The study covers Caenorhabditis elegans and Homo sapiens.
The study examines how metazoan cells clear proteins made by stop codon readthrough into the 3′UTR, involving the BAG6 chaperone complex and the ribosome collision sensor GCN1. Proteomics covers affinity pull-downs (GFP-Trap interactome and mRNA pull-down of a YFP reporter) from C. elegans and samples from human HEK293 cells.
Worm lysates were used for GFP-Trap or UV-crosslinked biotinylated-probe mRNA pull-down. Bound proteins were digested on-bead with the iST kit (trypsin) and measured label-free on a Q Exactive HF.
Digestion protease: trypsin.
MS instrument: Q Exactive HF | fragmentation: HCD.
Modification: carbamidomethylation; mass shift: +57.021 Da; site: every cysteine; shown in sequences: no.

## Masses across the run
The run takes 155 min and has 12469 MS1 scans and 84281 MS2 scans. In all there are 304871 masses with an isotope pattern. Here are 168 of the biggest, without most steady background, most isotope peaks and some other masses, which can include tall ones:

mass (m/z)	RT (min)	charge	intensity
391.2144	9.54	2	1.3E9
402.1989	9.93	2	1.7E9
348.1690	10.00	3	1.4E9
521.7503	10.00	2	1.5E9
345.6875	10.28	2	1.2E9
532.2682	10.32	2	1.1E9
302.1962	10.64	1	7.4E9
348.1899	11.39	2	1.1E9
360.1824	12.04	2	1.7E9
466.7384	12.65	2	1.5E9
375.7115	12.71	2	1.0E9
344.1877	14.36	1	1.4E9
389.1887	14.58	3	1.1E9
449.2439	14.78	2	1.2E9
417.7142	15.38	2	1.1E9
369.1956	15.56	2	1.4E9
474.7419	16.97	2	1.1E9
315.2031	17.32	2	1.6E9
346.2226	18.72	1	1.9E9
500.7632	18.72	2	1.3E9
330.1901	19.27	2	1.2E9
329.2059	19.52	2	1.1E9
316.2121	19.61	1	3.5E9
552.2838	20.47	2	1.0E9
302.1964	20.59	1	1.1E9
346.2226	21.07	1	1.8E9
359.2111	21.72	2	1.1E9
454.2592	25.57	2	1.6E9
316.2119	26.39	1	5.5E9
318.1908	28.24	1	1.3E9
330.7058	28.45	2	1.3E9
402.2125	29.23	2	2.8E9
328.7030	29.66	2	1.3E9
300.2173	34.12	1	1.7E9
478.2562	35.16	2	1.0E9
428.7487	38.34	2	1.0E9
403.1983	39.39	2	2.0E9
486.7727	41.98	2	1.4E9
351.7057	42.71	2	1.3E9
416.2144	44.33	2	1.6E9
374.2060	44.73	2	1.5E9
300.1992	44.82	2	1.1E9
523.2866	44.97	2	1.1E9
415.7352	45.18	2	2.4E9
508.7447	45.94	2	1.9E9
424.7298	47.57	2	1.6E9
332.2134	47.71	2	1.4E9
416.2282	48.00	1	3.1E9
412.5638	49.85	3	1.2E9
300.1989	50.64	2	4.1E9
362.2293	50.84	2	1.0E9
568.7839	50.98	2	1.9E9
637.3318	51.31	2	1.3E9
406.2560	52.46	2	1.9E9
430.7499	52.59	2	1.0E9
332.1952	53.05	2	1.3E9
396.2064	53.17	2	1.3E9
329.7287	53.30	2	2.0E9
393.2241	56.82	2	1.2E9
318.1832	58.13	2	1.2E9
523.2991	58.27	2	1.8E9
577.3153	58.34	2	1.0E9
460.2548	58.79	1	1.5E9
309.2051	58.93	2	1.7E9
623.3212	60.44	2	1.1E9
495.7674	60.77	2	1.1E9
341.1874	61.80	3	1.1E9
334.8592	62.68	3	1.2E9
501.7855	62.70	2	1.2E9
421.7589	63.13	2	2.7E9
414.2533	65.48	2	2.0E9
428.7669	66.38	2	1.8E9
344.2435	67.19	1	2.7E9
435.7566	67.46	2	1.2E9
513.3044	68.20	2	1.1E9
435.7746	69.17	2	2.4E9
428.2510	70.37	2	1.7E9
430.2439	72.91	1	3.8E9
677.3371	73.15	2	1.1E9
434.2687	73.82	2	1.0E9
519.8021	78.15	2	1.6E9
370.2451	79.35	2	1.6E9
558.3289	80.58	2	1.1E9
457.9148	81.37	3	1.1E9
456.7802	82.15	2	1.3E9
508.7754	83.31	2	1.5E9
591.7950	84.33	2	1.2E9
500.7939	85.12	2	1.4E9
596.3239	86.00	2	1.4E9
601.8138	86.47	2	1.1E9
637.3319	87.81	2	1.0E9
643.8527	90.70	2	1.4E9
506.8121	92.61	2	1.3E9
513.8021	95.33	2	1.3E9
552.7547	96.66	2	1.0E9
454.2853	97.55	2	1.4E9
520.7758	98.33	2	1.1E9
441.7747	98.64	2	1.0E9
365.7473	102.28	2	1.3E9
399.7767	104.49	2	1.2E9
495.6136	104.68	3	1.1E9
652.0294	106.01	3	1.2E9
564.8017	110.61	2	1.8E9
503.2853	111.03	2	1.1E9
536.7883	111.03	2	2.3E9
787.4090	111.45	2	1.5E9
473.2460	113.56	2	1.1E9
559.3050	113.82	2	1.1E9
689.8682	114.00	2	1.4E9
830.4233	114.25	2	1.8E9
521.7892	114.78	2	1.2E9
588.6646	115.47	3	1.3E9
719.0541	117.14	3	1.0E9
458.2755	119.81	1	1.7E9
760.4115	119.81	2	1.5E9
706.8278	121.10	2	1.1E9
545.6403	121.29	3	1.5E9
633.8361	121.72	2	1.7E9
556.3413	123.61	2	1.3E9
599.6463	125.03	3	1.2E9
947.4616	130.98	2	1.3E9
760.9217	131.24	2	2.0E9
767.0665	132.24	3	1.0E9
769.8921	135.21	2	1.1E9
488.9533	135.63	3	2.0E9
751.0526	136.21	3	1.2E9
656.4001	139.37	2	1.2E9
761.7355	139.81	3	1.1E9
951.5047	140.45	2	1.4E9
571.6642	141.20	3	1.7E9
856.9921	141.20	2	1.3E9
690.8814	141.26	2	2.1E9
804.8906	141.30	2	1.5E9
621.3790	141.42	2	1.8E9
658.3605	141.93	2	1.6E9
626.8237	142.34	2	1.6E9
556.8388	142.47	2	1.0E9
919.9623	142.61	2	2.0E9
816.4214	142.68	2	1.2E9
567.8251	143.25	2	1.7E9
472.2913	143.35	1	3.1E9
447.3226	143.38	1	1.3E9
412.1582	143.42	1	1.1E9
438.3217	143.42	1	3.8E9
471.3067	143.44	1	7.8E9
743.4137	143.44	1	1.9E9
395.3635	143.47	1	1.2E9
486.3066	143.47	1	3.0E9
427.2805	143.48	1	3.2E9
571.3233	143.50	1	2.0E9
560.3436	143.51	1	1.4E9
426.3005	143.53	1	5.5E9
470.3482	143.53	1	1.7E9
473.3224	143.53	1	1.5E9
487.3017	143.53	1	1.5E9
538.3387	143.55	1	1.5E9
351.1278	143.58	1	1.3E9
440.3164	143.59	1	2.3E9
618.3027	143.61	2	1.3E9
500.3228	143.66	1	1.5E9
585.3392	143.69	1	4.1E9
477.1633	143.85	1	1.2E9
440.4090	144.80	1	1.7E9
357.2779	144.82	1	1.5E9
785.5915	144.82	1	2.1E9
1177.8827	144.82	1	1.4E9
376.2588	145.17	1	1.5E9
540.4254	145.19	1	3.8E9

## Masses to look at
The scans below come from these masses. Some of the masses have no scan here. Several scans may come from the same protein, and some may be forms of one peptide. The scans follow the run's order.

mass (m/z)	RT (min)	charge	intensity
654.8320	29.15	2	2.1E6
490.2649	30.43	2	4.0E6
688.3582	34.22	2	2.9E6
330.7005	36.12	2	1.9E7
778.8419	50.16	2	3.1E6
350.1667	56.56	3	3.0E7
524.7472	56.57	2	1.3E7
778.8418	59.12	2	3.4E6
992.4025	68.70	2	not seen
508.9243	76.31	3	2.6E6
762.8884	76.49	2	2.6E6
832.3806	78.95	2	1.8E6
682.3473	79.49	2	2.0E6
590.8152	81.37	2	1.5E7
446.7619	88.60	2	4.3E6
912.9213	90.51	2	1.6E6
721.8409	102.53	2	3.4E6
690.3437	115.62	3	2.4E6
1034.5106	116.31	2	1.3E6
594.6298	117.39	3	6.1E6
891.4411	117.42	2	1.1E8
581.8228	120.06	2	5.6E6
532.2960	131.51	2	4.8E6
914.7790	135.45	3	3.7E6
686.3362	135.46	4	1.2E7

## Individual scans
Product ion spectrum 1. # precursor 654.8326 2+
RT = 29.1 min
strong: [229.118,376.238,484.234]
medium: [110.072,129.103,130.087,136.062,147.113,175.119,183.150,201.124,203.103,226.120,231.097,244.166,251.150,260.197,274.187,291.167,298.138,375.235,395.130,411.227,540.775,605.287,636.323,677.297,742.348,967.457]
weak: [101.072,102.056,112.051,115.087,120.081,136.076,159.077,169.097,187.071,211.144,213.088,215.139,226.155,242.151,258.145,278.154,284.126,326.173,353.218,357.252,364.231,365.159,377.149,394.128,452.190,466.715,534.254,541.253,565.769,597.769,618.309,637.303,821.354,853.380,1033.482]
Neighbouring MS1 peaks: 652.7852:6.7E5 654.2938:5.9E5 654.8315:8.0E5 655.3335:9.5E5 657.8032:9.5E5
Fragment matches: 229.12 b2, 484.23 y9++, 967.46 y9, 147.11 y1, 201.12 a2, 129.10 y1-H2O, 742.35 y7, 110.07 imm. H, 130.09 y1-NH3, 540.78 y10++, 605.29 y6, 677.30 internal-PQHAQD, 291.17 y3, 534.25 y5, 101.07 imm. Q, 102.06 imm. E, 452.19 internal-HAQD, 853.38 y8-NH3
Best match: VEIPQHAQDGSK, probability 0.99

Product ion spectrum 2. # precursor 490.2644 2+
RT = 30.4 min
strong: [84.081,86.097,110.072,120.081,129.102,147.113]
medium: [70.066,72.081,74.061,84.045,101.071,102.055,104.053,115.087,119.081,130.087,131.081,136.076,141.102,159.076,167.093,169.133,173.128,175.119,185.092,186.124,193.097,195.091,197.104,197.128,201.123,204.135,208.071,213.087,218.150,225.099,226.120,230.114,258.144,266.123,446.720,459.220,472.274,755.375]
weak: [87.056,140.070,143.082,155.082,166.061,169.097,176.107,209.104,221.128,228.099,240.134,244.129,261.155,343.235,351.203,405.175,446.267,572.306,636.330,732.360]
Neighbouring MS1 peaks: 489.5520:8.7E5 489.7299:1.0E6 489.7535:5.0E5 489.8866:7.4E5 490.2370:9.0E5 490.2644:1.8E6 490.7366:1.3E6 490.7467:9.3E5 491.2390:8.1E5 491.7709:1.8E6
Fragment matches: nothing assigned
Best match: none found

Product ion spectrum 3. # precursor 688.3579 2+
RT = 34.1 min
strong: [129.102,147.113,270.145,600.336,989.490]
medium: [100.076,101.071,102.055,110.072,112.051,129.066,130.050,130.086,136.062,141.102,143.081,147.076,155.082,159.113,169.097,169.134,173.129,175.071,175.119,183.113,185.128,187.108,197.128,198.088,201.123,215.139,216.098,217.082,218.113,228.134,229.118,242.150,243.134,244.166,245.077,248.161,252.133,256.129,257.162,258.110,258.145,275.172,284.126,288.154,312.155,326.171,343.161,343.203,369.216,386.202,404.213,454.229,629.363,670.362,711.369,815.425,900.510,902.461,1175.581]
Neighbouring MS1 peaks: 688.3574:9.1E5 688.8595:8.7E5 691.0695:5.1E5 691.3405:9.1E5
Fragment matches: 600.34 y5, 989.49 y9, 270.15 b3-H2O, 129.10 y1-H2O, 147.11 y1, 201.12 b2, 147.08 internal-SS-CO, 902.46 y8, 159.11 internal-SV-CO, 386.20 y3-H2O, 173.13 a2, 187.11 internal-SV, 130.09 y1-NH3, 258.15 y2-NH3, 183.11 b2-H2O, 404.21 y3, 102.06 imm. E, 815.43 y7, 454.23 internal-QPVE, 1175.58 y11, 169.13 internal-PV-CO, 275.17 y2, 197.13 internal-PV, 369.22 b4-H2O, 711.37 y6-NH3, 198.09 internal-SQ-H2O, 326.17 internal-PVE, 175.07 internal-SS, 288.15 b3, 257.16 y2-H2O, 216.10 internal-SQ, 169.10 internal-SV-H2O, 101.07 imm. Q, 258.11 internal-EQ, 229.12 internal-VE
Best match: LSSVSSSQPVEQK, probability 0.99

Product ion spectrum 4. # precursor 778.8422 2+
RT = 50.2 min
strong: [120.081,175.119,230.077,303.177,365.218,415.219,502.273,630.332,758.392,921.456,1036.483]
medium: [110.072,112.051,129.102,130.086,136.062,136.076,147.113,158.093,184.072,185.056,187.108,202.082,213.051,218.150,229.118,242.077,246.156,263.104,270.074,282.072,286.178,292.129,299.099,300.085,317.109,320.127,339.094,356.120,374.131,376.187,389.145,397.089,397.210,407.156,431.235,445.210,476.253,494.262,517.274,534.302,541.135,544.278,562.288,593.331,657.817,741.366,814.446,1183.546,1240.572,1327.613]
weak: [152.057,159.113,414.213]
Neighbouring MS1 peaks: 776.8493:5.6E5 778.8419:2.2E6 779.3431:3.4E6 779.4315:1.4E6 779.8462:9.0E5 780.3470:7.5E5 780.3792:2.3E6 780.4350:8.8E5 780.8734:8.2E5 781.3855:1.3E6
Fragment matches: 230.08 b2, 1036.48 y9, 921.46 y8, 630.33 y6, 120.08 imm. F, 758.39 y7, 502.27 y5, 303.18 y3, 175.12 y1, 1240.57 y11, 431.24 y4, 202.08 a2, 356.12 b4-H2O, 1327.61 y12, 407.16 internal-DYQ, 1183.55 y10, 299.10 b3-H2O, 213.05 b2-NH3, 136.08 imm. Y, 317.11 b3, 292.13 internal-YQ, 741.37 y7-NH3, 263.10 internal-FD, 374.13 b4, 246.16 y2, 158.09 y1-NH3, 320.13 internal-GFD, 300.09 b3-NH3, 414.21 y4-NH3
Best match: N[+0.9840]NSGFDYQQAQGAR, probability 0.75; NN[+0.9840]SGFDYQQAQGAR, probability 0.20
Too few site-determining ions to place the modification firmly.

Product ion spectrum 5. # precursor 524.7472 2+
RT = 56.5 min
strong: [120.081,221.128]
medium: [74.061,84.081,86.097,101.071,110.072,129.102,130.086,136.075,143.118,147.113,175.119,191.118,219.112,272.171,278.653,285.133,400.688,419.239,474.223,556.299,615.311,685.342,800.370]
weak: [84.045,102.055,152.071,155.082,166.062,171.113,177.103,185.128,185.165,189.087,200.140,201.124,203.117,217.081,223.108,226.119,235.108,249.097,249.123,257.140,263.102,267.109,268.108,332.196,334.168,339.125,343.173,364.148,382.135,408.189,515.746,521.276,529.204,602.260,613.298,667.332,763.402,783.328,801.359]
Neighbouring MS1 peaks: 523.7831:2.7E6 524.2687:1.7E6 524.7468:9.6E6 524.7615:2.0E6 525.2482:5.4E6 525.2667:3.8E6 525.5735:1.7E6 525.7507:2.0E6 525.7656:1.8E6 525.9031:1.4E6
Fragment matches: 221.13 a2, 120.08 imm. F, 800.37 y6, 556.30 y4, 272.17 y2, 110.07 imm. H, 419.24 y3, 685.34 y5, 285.13 internal-HF, 278.65 y4++, 474.22 y7++, 175.12 y1, 400.69 y6++, 74.06 a1, 249.12 b2, 257.14 internal-HF-CO, 382.14 internal-DEH, 334.17 y5-H2O++, 102.06 imm. E, 263.10 internal-FD, 529.20 internal-FDEH, 84.05 imm. E-H2O, 267.11 internal-EH, 235.11 internal-FD-CO, 667.33 y5-H2O, 343.17 y5++, 364.15 b3, 249.10 internal-EH-H2O
Best match: TFDEHFPR, probability 0.99

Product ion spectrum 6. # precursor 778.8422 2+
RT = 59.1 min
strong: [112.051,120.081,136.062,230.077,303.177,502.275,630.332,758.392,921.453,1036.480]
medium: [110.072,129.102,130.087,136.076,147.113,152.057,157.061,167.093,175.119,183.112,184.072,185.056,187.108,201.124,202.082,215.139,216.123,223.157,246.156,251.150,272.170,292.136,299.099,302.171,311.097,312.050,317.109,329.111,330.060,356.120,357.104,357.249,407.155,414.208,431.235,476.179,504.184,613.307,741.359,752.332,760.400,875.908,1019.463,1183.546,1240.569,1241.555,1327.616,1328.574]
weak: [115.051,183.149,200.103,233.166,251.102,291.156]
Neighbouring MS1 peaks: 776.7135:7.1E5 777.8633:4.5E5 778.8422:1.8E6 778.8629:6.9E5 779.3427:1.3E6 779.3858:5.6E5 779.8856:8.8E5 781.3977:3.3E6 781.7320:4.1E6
Fragment matches: 1036.48 y9, 921.45 y8, 230.08 b2, 758.39 y7, 630.33 y6, 303.18 y3, 120.08 imm. F, 502.28 y5, 175.12 y1, 1240.57 y11, 431.24 y4, 1183.55 y10, 407.16 internal-DYQ, 136.08 imm. Y, 356.12 b4-H2O, 202.08 a2, 357.10 b4-NH3, 317.11 b3, 741.36 y7-NH3, 613.31 y6-NH3, 246.16 y2, 1019.46 y9-NH3, 299.10 b3-H2O, 414.21 y4-NH3, 200.10 internal-QA
Best match: NN[+0.9840]SGFDYQQAQGAR, probability 0.60; N[+0.9840]NSGFDYQQAQGAR, probability 0.35
Too few site-determining ions to place the modification firmly.

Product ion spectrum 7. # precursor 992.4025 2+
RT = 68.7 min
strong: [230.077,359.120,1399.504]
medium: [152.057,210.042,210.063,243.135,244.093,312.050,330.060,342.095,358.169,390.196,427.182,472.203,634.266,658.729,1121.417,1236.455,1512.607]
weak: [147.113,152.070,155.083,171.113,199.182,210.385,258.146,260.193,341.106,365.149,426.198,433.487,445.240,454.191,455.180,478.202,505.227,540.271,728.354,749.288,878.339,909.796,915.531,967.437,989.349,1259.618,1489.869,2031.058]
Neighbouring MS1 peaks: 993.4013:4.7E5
Fragment matches: 359.12 b3, 230.08 b2, 1399.50 y11, 472.20 b4, 1236.46 y10, 1512.61 y12, 1121.42 y9, 390.20 y3, 342.10 b3-NH3, 634.27 y5, 244.09 internal-DQ, 243.14 internal-EL, 878.34 y7, 454.19 b4-H2O, 749.29 y6, 505.23 y4, 147.11 y1, 341.11 b3-H2O, 258.15 y2-H2O, 455.18 b4-NH3
Best match: NDELLYDDQEDEDNEK, probability 0.99

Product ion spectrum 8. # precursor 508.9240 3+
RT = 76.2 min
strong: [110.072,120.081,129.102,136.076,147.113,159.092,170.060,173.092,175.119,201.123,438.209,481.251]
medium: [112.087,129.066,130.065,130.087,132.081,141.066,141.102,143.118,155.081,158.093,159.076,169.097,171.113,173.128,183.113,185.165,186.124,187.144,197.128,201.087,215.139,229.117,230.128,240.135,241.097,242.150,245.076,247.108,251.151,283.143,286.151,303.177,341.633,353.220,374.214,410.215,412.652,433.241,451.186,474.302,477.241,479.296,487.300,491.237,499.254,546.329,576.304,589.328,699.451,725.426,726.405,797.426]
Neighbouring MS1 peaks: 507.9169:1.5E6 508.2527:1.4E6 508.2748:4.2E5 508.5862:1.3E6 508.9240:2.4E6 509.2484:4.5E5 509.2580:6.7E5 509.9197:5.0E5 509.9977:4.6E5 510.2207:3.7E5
Fragment matches: 175.12 y1, 110.07 imm. H, 159.09 imm. W, 410.22 b4-H2O, 158.09 y1-NH3, 797.43 y7, 474.30 y4, 230.13 a2, 589.33 y5, 112.09 imm. R-NH3
Best match: WAVADNAAHDSIVR, probability 0.80

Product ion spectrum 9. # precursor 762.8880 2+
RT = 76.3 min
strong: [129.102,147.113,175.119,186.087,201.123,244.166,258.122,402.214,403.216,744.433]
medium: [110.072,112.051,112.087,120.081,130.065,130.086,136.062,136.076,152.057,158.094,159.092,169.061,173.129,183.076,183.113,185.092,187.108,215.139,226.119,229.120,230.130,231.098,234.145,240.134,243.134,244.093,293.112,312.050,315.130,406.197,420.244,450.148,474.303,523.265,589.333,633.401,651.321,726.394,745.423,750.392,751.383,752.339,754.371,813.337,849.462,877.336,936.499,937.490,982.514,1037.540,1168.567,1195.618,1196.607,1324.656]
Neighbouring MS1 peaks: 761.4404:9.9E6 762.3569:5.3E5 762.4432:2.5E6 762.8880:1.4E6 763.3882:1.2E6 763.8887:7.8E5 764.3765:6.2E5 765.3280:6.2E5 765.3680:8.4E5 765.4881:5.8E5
Fragment matches: 175.12 y1, 258.12 b2, 110.07 imm. H, 1168.57 y11, 230.13 a2, 474.30 y4, 754.37 precursor-NH3++, 159.09 imm. W, 726.39 y6, 158.09 y1-NH3, 589.33 y5, 982.51 y9, 112.09 imm. R-NH3
Best match: WAVADNAAHDSIVR, probability 0.85

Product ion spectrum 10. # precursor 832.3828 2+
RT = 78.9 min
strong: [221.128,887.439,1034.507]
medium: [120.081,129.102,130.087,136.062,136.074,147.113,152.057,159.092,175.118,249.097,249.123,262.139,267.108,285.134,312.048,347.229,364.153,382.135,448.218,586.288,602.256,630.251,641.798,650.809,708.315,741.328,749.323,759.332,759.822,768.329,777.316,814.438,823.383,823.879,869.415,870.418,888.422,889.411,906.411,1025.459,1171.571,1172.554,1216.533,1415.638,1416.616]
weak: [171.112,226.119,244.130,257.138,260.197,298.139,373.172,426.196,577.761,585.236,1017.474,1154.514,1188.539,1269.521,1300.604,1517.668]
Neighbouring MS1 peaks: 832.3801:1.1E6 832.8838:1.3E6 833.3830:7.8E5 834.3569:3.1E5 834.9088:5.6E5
Against scan 5, this peptide measures about 615.27 Da heavier. The peaks in common include scan 5's b2 and b3. Shifted by that mass, divided by the ion's charge: scan 5's y2 to 887.44 (y7 here), y3 to 1034.51 (y8 here), y4 to 1171.57 (y9 here), y4++ to 586.29 (y9++ here), y5 to 1300.60 (y10 here).
Fragment matches: 221.13 a2, 887.44 y7, 1034.51 y8, 759.33 b12++, 147.11 y1, 630.25 b5, 129.10 y1-H2O, 602.26 a5, 262.14 y2, 364.15 b3, 586.29 y9++, 267.11 internal-EH, 130.09 y1-NH3, 741.33 internal-PRGEWD, 1171.57 y9, 249.12 b2, 777.32 b6, 708.32 y11++, 120.08 imm. F, 823.88 precursor-NH3++, 650.81 y10++, 382.14 internal-DEH, 1415.64 y11, 870.42 y7-NH3, 448.22 y3, 159.09 imm. W, 823.38 precursor-H2O++, 1216.53 b10, 749.32 a6, 285.13 internal-HF, 641.80 y10-H2O++, 249.10 internal-EH-H2O, 869.42 y7-H2O, 257.14 internal-HF-CO, 1017.47 y8-NH3, 1300.60 y10, 1517.67 b12, 244.13 y2-H2O, 1188.54 a10, 577.76 y9-NH3++
Best match: TFDEHFPRGEWDK, probability 0.99

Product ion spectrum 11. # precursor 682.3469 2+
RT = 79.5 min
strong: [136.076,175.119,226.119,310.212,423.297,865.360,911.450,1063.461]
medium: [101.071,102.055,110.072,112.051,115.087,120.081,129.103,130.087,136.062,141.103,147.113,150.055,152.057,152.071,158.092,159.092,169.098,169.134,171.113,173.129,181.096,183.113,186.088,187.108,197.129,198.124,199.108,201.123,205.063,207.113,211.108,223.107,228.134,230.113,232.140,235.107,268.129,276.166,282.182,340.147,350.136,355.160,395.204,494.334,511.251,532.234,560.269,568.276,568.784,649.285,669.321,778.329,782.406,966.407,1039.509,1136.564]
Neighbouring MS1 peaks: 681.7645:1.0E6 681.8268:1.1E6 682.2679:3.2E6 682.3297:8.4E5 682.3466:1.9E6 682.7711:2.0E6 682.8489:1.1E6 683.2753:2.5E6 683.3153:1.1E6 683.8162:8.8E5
Fragment matches: 136.08 imm. Y, 911.45 y7, 175.12 y1, 1136.56 y9, 568.78 y9++, 276.17 y2, 782.41 y6, 669.32 y5, 228.13 b2, 355.16 internal-PQE, 1039.51 y8, 560.27 y9-NH3++, 211.11 b2-NH3, 511.25 y8-H2O++, 101.07 imm. Q, 568.28 y4, 102.06 imm. E, 158.09 y1-NH3
Best match: LNPQELTYETR, probability 0.99

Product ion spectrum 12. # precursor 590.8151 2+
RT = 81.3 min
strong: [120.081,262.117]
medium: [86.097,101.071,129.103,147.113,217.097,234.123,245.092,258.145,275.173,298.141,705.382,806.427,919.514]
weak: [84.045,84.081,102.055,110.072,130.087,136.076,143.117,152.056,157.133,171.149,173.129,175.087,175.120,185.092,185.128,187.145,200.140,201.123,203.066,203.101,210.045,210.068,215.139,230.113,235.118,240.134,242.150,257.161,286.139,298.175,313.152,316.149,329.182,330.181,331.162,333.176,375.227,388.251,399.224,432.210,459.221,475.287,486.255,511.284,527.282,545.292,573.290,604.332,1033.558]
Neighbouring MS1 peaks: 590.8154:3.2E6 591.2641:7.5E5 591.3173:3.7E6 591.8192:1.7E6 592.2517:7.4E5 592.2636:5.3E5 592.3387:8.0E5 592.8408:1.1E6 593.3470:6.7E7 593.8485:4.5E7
Fragment matches: 120.08 imm. F, 262.12 b2, 86.10 imm. L/I, 806.43 y7, 245.09 b2-NH3, 147.11 y1, 705.38 y6, 129.10 y1-H2O, 101.07 imm. Q, 234.12 a2, 919.51 y8, 375.23 y3, 242.15 internal-QI, 230.11 internal-TQ, 604.33 y5, 84.08 imm. K-NH3, 130.09 y1-NH3, 215.14 internal-IT, 331.16 internal-TTQ, 459.22 b4-NH3, 432.21 internal-TTTQ, 187.15 internal-IT-CO, 313.15 internal-TTQ-H2O, 203.10 internal-TT, 84.05 imm. Q-NH3, 185.09 internal-TT-H2O, 1033.56 y9, 329.18 internal-NIT, 486.26 y4-NH3
Best match: FNITTTQIDK, probability 0.99

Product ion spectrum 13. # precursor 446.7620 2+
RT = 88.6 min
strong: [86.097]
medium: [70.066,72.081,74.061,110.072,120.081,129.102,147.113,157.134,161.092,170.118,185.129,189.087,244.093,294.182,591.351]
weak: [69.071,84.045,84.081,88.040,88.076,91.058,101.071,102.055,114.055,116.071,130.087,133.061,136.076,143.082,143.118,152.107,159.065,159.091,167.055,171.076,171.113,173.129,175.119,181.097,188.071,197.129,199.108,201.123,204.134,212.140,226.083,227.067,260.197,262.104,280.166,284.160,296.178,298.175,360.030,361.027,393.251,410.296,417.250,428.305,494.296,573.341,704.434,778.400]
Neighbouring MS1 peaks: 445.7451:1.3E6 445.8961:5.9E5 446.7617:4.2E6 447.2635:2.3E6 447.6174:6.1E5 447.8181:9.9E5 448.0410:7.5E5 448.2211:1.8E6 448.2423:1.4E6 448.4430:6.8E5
Fragment matches: 86.10 imm. L/I, 591.35 y5, 189.09 b2, 147.11 y1, 72.08 imm. V, 129.10 y1-H2O, 161.09 a2, 120.08 imm. F, 70.07 imm. P, 294.18 y2, 74.06 a1, 280.17 internal-SIP-H2O, 84.08 imm. K-NH3, 298.18 internal-SIP, 181.10 internal-PT-H2O, 199.11 internal-PT, 171.08 b2-H2O, 173.13 internal-SI-CO, 296.18 y5++, 130.09 y1-NH3, 201.12 internal-SI, 284.16 b3-H2O, 393.25 y3, 704.43 y6, 494.30 y4, 171.11 internal-PT-CO, 573.34 y5-H2O
Best match: TSIPTVFK, probability 0.98

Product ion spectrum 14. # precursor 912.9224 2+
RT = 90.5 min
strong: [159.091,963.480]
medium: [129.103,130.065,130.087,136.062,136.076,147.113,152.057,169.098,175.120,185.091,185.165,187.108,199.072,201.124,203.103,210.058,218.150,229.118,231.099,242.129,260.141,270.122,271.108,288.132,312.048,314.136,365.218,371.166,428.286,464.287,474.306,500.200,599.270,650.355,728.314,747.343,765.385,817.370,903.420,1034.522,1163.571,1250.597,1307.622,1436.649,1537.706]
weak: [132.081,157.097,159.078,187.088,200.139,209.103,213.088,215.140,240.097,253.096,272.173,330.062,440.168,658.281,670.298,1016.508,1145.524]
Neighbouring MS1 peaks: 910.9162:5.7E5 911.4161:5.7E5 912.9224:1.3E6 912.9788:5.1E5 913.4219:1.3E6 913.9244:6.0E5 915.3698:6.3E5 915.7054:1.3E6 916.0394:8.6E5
Fragment matches: 963.48 y9, 159.09 imm. W, 650.36 y6, 1034.52 y10, 1307.62 y13, 147.11 y1, 129.10 y1-H2O, 365.22 y3, 371.17 b3-H2O, 218.15 y2, 185.09 internal-TT-H2O, 130.09 y1-NH3, 500.20 internal-PTDGE, 169.10 internal-AP, 203.10 internal-TT, 599.27 internal-PTDGEV, 1163.57 y11, 231.10 internal-TE, 260.14 a2, 270.12 b2-H2O, 1537.71 y15, 464.29 y4, 314.14 internal-PTD, 201.12 y2-NH3, 229.12 internal-EV, 1250.60 y12, 288.13 b2, 1436.65 y14, 765.39 y7, 200.14 y2-H2O, 1016.51 y10-H2O, 213.09 internal-TE-H2O
Best match: WTTEGSEAPTDGEVFAK, probability 0.99

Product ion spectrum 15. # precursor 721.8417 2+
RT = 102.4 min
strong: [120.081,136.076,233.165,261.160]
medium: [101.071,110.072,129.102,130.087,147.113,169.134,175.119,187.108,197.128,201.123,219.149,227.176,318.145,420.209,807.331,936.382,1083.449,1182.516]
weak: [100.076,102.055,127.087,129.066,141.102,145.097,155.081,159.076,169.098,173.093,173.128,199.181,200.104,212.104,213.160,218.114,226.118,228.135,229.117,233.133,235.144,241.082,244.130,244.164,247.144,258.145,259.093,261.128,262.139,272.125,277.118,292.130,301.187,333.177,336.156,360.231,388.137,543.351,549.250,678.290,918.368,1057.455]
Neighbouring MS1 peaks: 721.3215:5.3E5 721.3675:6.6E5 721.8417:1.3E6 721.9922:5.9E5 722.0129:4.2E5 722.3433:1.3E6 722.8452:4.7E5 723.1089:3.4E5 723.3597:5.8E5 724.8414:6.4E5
Fragment matches: 233.17 a2, 120.08 imm. F, 261.16 b2, 1083.45 y9, 1182.52 y10, 147.11 y1, 129.10 y1-H2O, 420.21 y4, 936.38 y8, 219.15 internal-VF-CO, 130.09 y1-NH3, 807.33 y7, 102.06 imm. E, 549.25 y5, 247.14 internal-VF, 678.29 y6, 277.12 internal-FE, 262.14 y2, 259.09 internal-EE, 360.23 b3, 333.18 y3, 244.13 y2-H2O, 241.08 internal-EE-H2O, 159.08 internal-SA, 388.14 internal-EEE, 213.16 internal-IV, 918.37 y8-H2O
Best match: FIVFEEEESADK, probability 0.99

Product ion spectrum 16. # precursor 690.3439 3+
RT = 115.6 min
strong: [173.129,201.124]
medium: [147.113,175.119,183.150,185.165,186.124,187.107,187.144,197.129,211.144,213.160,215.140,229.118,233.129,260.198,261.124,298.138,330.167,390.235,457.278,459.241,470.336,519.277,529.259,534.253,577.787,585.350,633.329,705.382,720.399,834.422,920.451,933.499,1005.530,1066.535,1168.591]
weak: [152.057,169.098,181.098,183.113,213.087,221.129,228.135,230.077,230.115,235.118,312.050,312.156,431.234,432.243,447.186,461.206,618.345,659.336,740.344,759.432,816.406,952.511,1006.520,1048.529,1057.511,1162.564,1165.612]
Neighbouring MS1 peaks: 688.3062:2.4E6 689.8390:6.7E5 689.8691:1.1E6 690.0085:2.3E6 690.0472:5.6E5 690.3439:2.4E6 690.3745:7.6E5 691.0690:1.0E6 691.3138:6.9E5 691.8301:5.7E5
Fragment matches: 173.13 a2, 201.12 b2, 834.42 y8, 147.11 y1, 705.38 y7, 519.28 y5, 390.24 y4, 187.11 y4-NH3++, 330.17 internal-VET, 933.50 y9, 183.11 b2-H2O, 1048.53 y10, 618.35 y6, 1162.56 y11, 816.41 y8-H2O, 659.34 b6-H2O, 312.16 internal-VET-H2O
Best match: TVVETFTQNDVESVEGSVK at M+1, probability 0.98

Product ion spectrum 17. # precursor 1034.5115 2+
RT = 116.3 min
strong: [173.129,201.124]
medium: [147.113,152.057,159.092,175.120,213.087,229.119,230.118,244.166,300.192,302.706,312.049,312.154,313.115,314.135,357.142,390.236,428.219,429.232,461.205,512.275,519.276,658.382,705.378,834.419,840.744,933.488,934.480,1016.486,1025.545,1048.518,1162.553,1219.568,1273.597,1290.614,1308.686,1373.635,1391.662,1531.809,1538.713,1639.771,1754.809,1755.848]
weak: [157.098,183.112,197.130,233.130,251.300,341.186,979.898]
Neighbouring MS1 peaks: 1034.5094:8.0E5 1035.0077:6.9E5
Fragment matches: 201.12 b2, 173.13 a2, 1391.66 y13, 705.38 y7, 1162.55 y11, 229.12 internal-VE, 519.28 y5, 834.42 y8, 1538.71 y14, 147.11 y1, 1639.77 y15, 1048.52 y10, 300.19 b3, 390.24 y4, 512.28 b5-H2O, 1290.61 y12, 933.49 y9, 1273.60 y12-NH3, 429.23 b4, 1373.64 y13-H2O, 183.11 b2-H2O
Best match: TVVETFTQNDVESVEGSVK, probability 0.99

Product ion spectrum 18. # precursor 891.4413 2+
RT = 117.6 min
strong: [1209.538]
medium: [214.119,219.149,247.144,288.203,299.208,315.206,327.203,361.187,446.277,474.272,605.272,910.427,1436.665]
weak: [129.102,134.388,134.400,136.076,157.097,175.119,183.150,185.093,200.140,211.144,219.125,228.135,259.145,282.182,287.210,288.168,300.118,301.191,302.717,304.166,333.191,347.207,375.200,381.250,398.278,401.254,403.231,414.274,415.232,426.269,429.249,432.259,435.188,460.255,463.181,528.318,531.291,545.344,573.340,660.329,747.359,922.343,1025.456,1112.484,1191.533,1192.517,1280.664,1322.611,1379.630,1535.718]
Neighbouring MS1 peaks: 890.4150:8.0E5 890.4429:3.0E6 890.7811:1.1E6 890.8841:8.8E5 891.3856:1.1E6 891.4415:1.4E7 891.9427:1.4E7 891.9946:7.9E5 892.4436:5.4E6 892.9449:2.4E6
Fragment matches: 1209.54 y10, 247.14 b2, 288.20 y2, 219.15 a2, 1436.67 y13, 910.43 y7, 214.12 internal-VGG, 327.20 internal-VGGL, 361.19 internal-FVGG, 605.27 y10++, 1112.48 y9, 228.14 internal-GGL, 545.34 a6, 175.12 y1, 531.29 y4, 1535.72 y14, 1025.46 y8, 747.36 y6, 432.26 a5, 300.12 internal-PSD, 211.14 internal-LP, 1191.53 y10-H2O, 1192.52 y10-NH3, 157.10 internal-VG, 403.23 b4, 460.26 b5, 1322.61 y11, 573.34 b6, 185.09 internal-PS, 660.33 y5, 129.10 internal-VG-CO, 183.15 internal-LP-CO, 136.08 imm. Y, 304.17 internal-FVG, 463.18 internal-PSDY
Best match: VFVGGLPSDYSEQDLR, probability 0.99

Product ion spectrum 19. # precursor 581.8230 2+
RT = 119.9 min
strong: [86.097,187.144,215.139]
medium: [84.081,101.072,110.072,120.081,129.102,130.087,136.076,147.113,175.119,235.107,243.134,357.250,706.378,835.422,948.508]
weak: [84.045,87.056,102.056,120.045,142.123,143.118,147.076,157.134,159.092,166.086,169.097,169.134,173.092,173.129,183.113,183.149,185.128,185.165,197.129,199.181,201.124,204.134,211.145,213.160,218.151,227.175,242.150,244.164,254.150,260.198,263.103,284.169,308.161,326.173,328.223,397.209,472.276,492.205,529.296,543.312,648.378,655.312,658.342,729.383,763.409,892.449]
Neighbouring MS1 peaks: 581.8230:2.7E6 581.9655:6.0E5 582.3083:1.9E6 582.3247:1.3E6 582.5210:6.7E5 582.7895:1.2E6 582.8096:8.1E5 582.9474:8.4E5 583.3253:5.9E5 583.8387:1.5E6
Fragment matches: 187.14 a2, 86.10 imm. L/I, 215.14 b2, 357.25 y3, 147.11 y1, 948.51 y8, 129.10 y1-H2O, 136.08 imm. Y, 235.11 internal-YA, 835.42 y7, 84.08 imm. K-NH3, 706.38 y6, 130.09 y1-NH3, 243.13 internal-LE, 84.05 imm. E-H2O, 102.06 imm. E, 197.13 b2-H2O, 211.15 internal-PL, 183.15 internal-PL-CO, 260.20 y2, 472.28 y4, 199.18 internal-LL-CO, 397.21 internal-ADPL, 543.31 y5, 328.22 b3, 326.17 internal-DPL, 227.18 internal-LL
Best match: TLLEYADPLK, probability 0.99

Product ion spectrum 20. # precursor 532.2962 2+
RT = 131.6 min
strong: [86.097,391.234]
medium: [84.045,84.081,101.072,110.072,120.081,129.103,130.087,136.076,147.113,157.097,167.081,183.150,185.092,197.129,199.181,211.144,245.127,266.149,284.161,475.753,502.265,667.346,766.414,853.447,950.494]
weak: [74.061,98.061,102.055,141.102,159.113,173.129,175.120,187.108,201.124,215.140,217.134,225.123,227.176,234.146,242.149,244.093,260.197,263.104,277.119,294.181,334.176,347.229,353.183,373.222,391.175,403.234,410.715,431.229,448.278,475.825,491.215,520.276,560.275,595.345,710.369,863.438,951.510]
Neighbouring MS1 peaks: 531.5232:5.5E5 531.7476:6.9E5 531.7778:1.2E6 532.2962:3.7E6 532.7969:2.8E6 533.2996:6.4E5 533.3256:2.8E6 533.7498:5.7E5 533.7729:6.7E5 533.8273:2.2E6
Fragment matches: 86.10 imm. L/I, 391.23 y3, 853.45 y7, 147.11 y1, 475.75 y8++, 129.10 y1-H2O, 120.08 imm. F, 185.09 internal-PS, 183.15 a2, 130.09 y1-NH3, 667.35 y5, 157.10 internal-PS-CO, 766.41 y6, 211.14 b2, 84.08 imm. K-NH3, 266.15 internal-PSV-H2O, 84.05 imm. E-H2O, 950.49 y8, 167.08 internal-PS-H2O, 502.27 y4-H2O, 284.16 internal-PSV, 245.13 internal-PF, 294.18 y2, 217.13 internal-PF-CO, 159.11 internal-SV-CO, 560.28 internal-PSVFE, 187.11 internal-SV, 277.12 internal-FE, 520.28 y4, 431.23 internal-PSVF, 373.22 y3-H2O, 102.06 imm. E, 334.18 y5++
Best match: LPSVFEPFK, probability 0.99

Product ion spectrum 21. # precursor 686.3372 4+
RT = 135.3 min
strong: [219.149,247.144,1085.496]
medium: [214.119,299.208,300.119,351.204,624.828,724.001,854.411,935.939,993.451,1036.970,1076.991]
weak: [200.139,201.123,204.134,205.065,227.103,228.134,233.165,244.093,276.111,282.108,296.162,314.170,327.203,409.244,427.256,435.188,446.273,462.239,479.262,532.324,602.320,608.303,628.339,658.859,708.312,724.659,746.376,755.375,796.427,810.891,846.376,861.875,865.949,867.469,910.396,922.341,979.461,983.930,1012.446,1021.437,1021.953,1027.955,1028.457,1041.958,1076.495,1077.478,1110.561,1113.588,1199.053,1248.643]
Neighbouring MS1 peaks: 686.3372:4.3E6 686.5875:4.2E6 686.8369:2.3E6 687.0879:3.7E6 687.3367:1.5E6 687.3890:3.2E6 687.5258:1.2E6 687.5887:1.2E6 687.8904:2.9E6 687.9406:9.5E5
Against scan 18, this peptide measures about 960.45 Da heavier. Shared peaks include that scan's b2. Moved by the same mass, divided by the ion's charge: scan 18's y2 to 1248.64 (y10 here), y10++ to 1085.50 (y18++ here).
Fragment matches: 219.15 a2, 1085.50 y18++, 247.14 b2, 724.00 y18+++, 1036.97 y17++, 214.12 internal-VGG, 935.94 y15++, 993.45 y16++, 854.41 y14++, 624.83 y10++, 300.12 internal-PSD, 1076.99 y18-NH3++, 351.20 y3, 228.13 internal-GGL, 204.13 y2, 1076.50 y18-H2O++, 755.38 y6, 1028.46 y17-NH3++, 608.30 y5, 479.26 y4, 1248.64 y10, 282.11 internal-PSD-H2O, 1199.05 y21++, 462.24 y4-NH3, 810.89 y13++, 1027.96 y17-H2O++, 979.46 y8, 327.20 internal-VGGL, 244.09 internal-QD, 746.38 y12++
Best match: VFVGGLPSDYSEQDLRSHFEQFGK, probability 0.99

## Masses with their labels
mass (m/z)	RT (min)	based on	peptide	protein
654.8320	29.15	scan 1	VEIPQHAQDGSK	try-16
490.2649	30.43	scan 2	not assigned	-
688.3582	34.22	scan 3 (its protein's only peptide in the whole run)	LSSVSSSQPVEQK	DSBA-like thioredoxin domain-containing protein (Q22312) (rests on one peptide)
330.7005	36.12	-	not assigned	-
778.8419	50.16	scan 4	N[+0.9840]NSGFDYQQAQGAR (site uncertain)	sqd-1
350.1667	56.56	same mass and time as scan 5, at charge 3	TFDEHFPR	pgam-5
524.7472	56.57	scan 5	TFDEHFPR	pgam-5
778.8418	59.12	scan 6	NN[+0.9840]SGFDYQQAQGAR (site uncertain)	sqd-1
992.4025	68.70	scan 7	NDELLYDDQEDEDNEK	E2F-associated phosphoprotein (Q09395)
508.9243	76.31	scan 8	WAVADNAAHDSIVR (uncertain)	clik-3, if the peptide is right
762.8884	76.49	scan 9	WAVADNAAHDSIVR	clik-3
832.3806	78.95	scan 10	TFDEHFPRGEWDK	pgam-5
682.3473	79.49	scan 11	LNPQELTYETR	Domain of unknown function WSN domain-containing protein (H2L2I7)
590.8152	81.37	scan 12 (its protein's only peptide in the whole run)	FNITTTQIDK	DUF4408 domain-containing protein (Q3S1M0) (rests on one peptide)
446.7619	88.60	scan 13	TSIPTVFK	try-16
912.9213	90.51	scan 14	WTTEGSEAPTDGEVFAK	ltah-1.1
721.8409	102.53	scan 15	FIVFEEEESADK	sqd-1
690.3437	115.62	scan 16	TVVETFTQNDVESVEGSVK at M+1	E2F-associated phosphoprotein (Q09395)
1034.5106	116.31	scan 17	TVVETFTQNDVESVEGSVK	E2F-associated phosphoprotein (Q09395)
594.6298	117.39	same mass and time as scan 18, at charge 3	VFVGGLPSDYSEQDLR	sqd-1
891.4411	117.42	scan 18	VFVGGLPSDYSEQDLR	sqd-1
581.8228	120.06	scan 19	TLLEYADPLK	Domain of unknown function WSN domain-containing protein (H2L2I7)
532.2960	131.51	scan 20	LPSVFEPFK	Domain of unknown function WSN domain-containing protein (H2L2I7)
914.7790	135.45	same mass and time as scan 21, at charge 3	VFVGGLPSDYSEQDLRSHFEQFGK	sqd-1
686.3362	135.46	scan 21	VFVGGLPSDYSEQDLRSHFEQFGK	sqd-1

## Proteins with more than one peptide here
- Scans 1 and 13: 2 peptides of TRYpsin-like protease (try-16, O62231). These scans cover residues 118-129 and 218-225 of its 643 residues.
- Scans 4, 6, 15, 18 and 21: 4 peptides of RRM domain-containing protein (sqd-1, Q4W5P0). These scans cover residues 112-135, 155-166 and 272-285 of its 308 residues.
- Scans 5 and 10: 2 peptides of Serine/threonine-protein phosphatase Pgam5, mitochondrial (pgam-5, Q09422). These scans cover residues 46-58 of its 284 residues.
- Scans 7, 16 and 17: 2 peptides of E2F-associated phosphoprotein (CELE_F48E8.2, Q09395). These scans cover residues 239-257 and 326-341 of its 467 residues.
- Scans 11, 19 and 20: 3 peptides of Domain of unknown function WSN domain-containing protein (CELE_M162.7, H2L2I7). These scans cover residues 175-185, 223-231 and 652-661 of its 735 residues.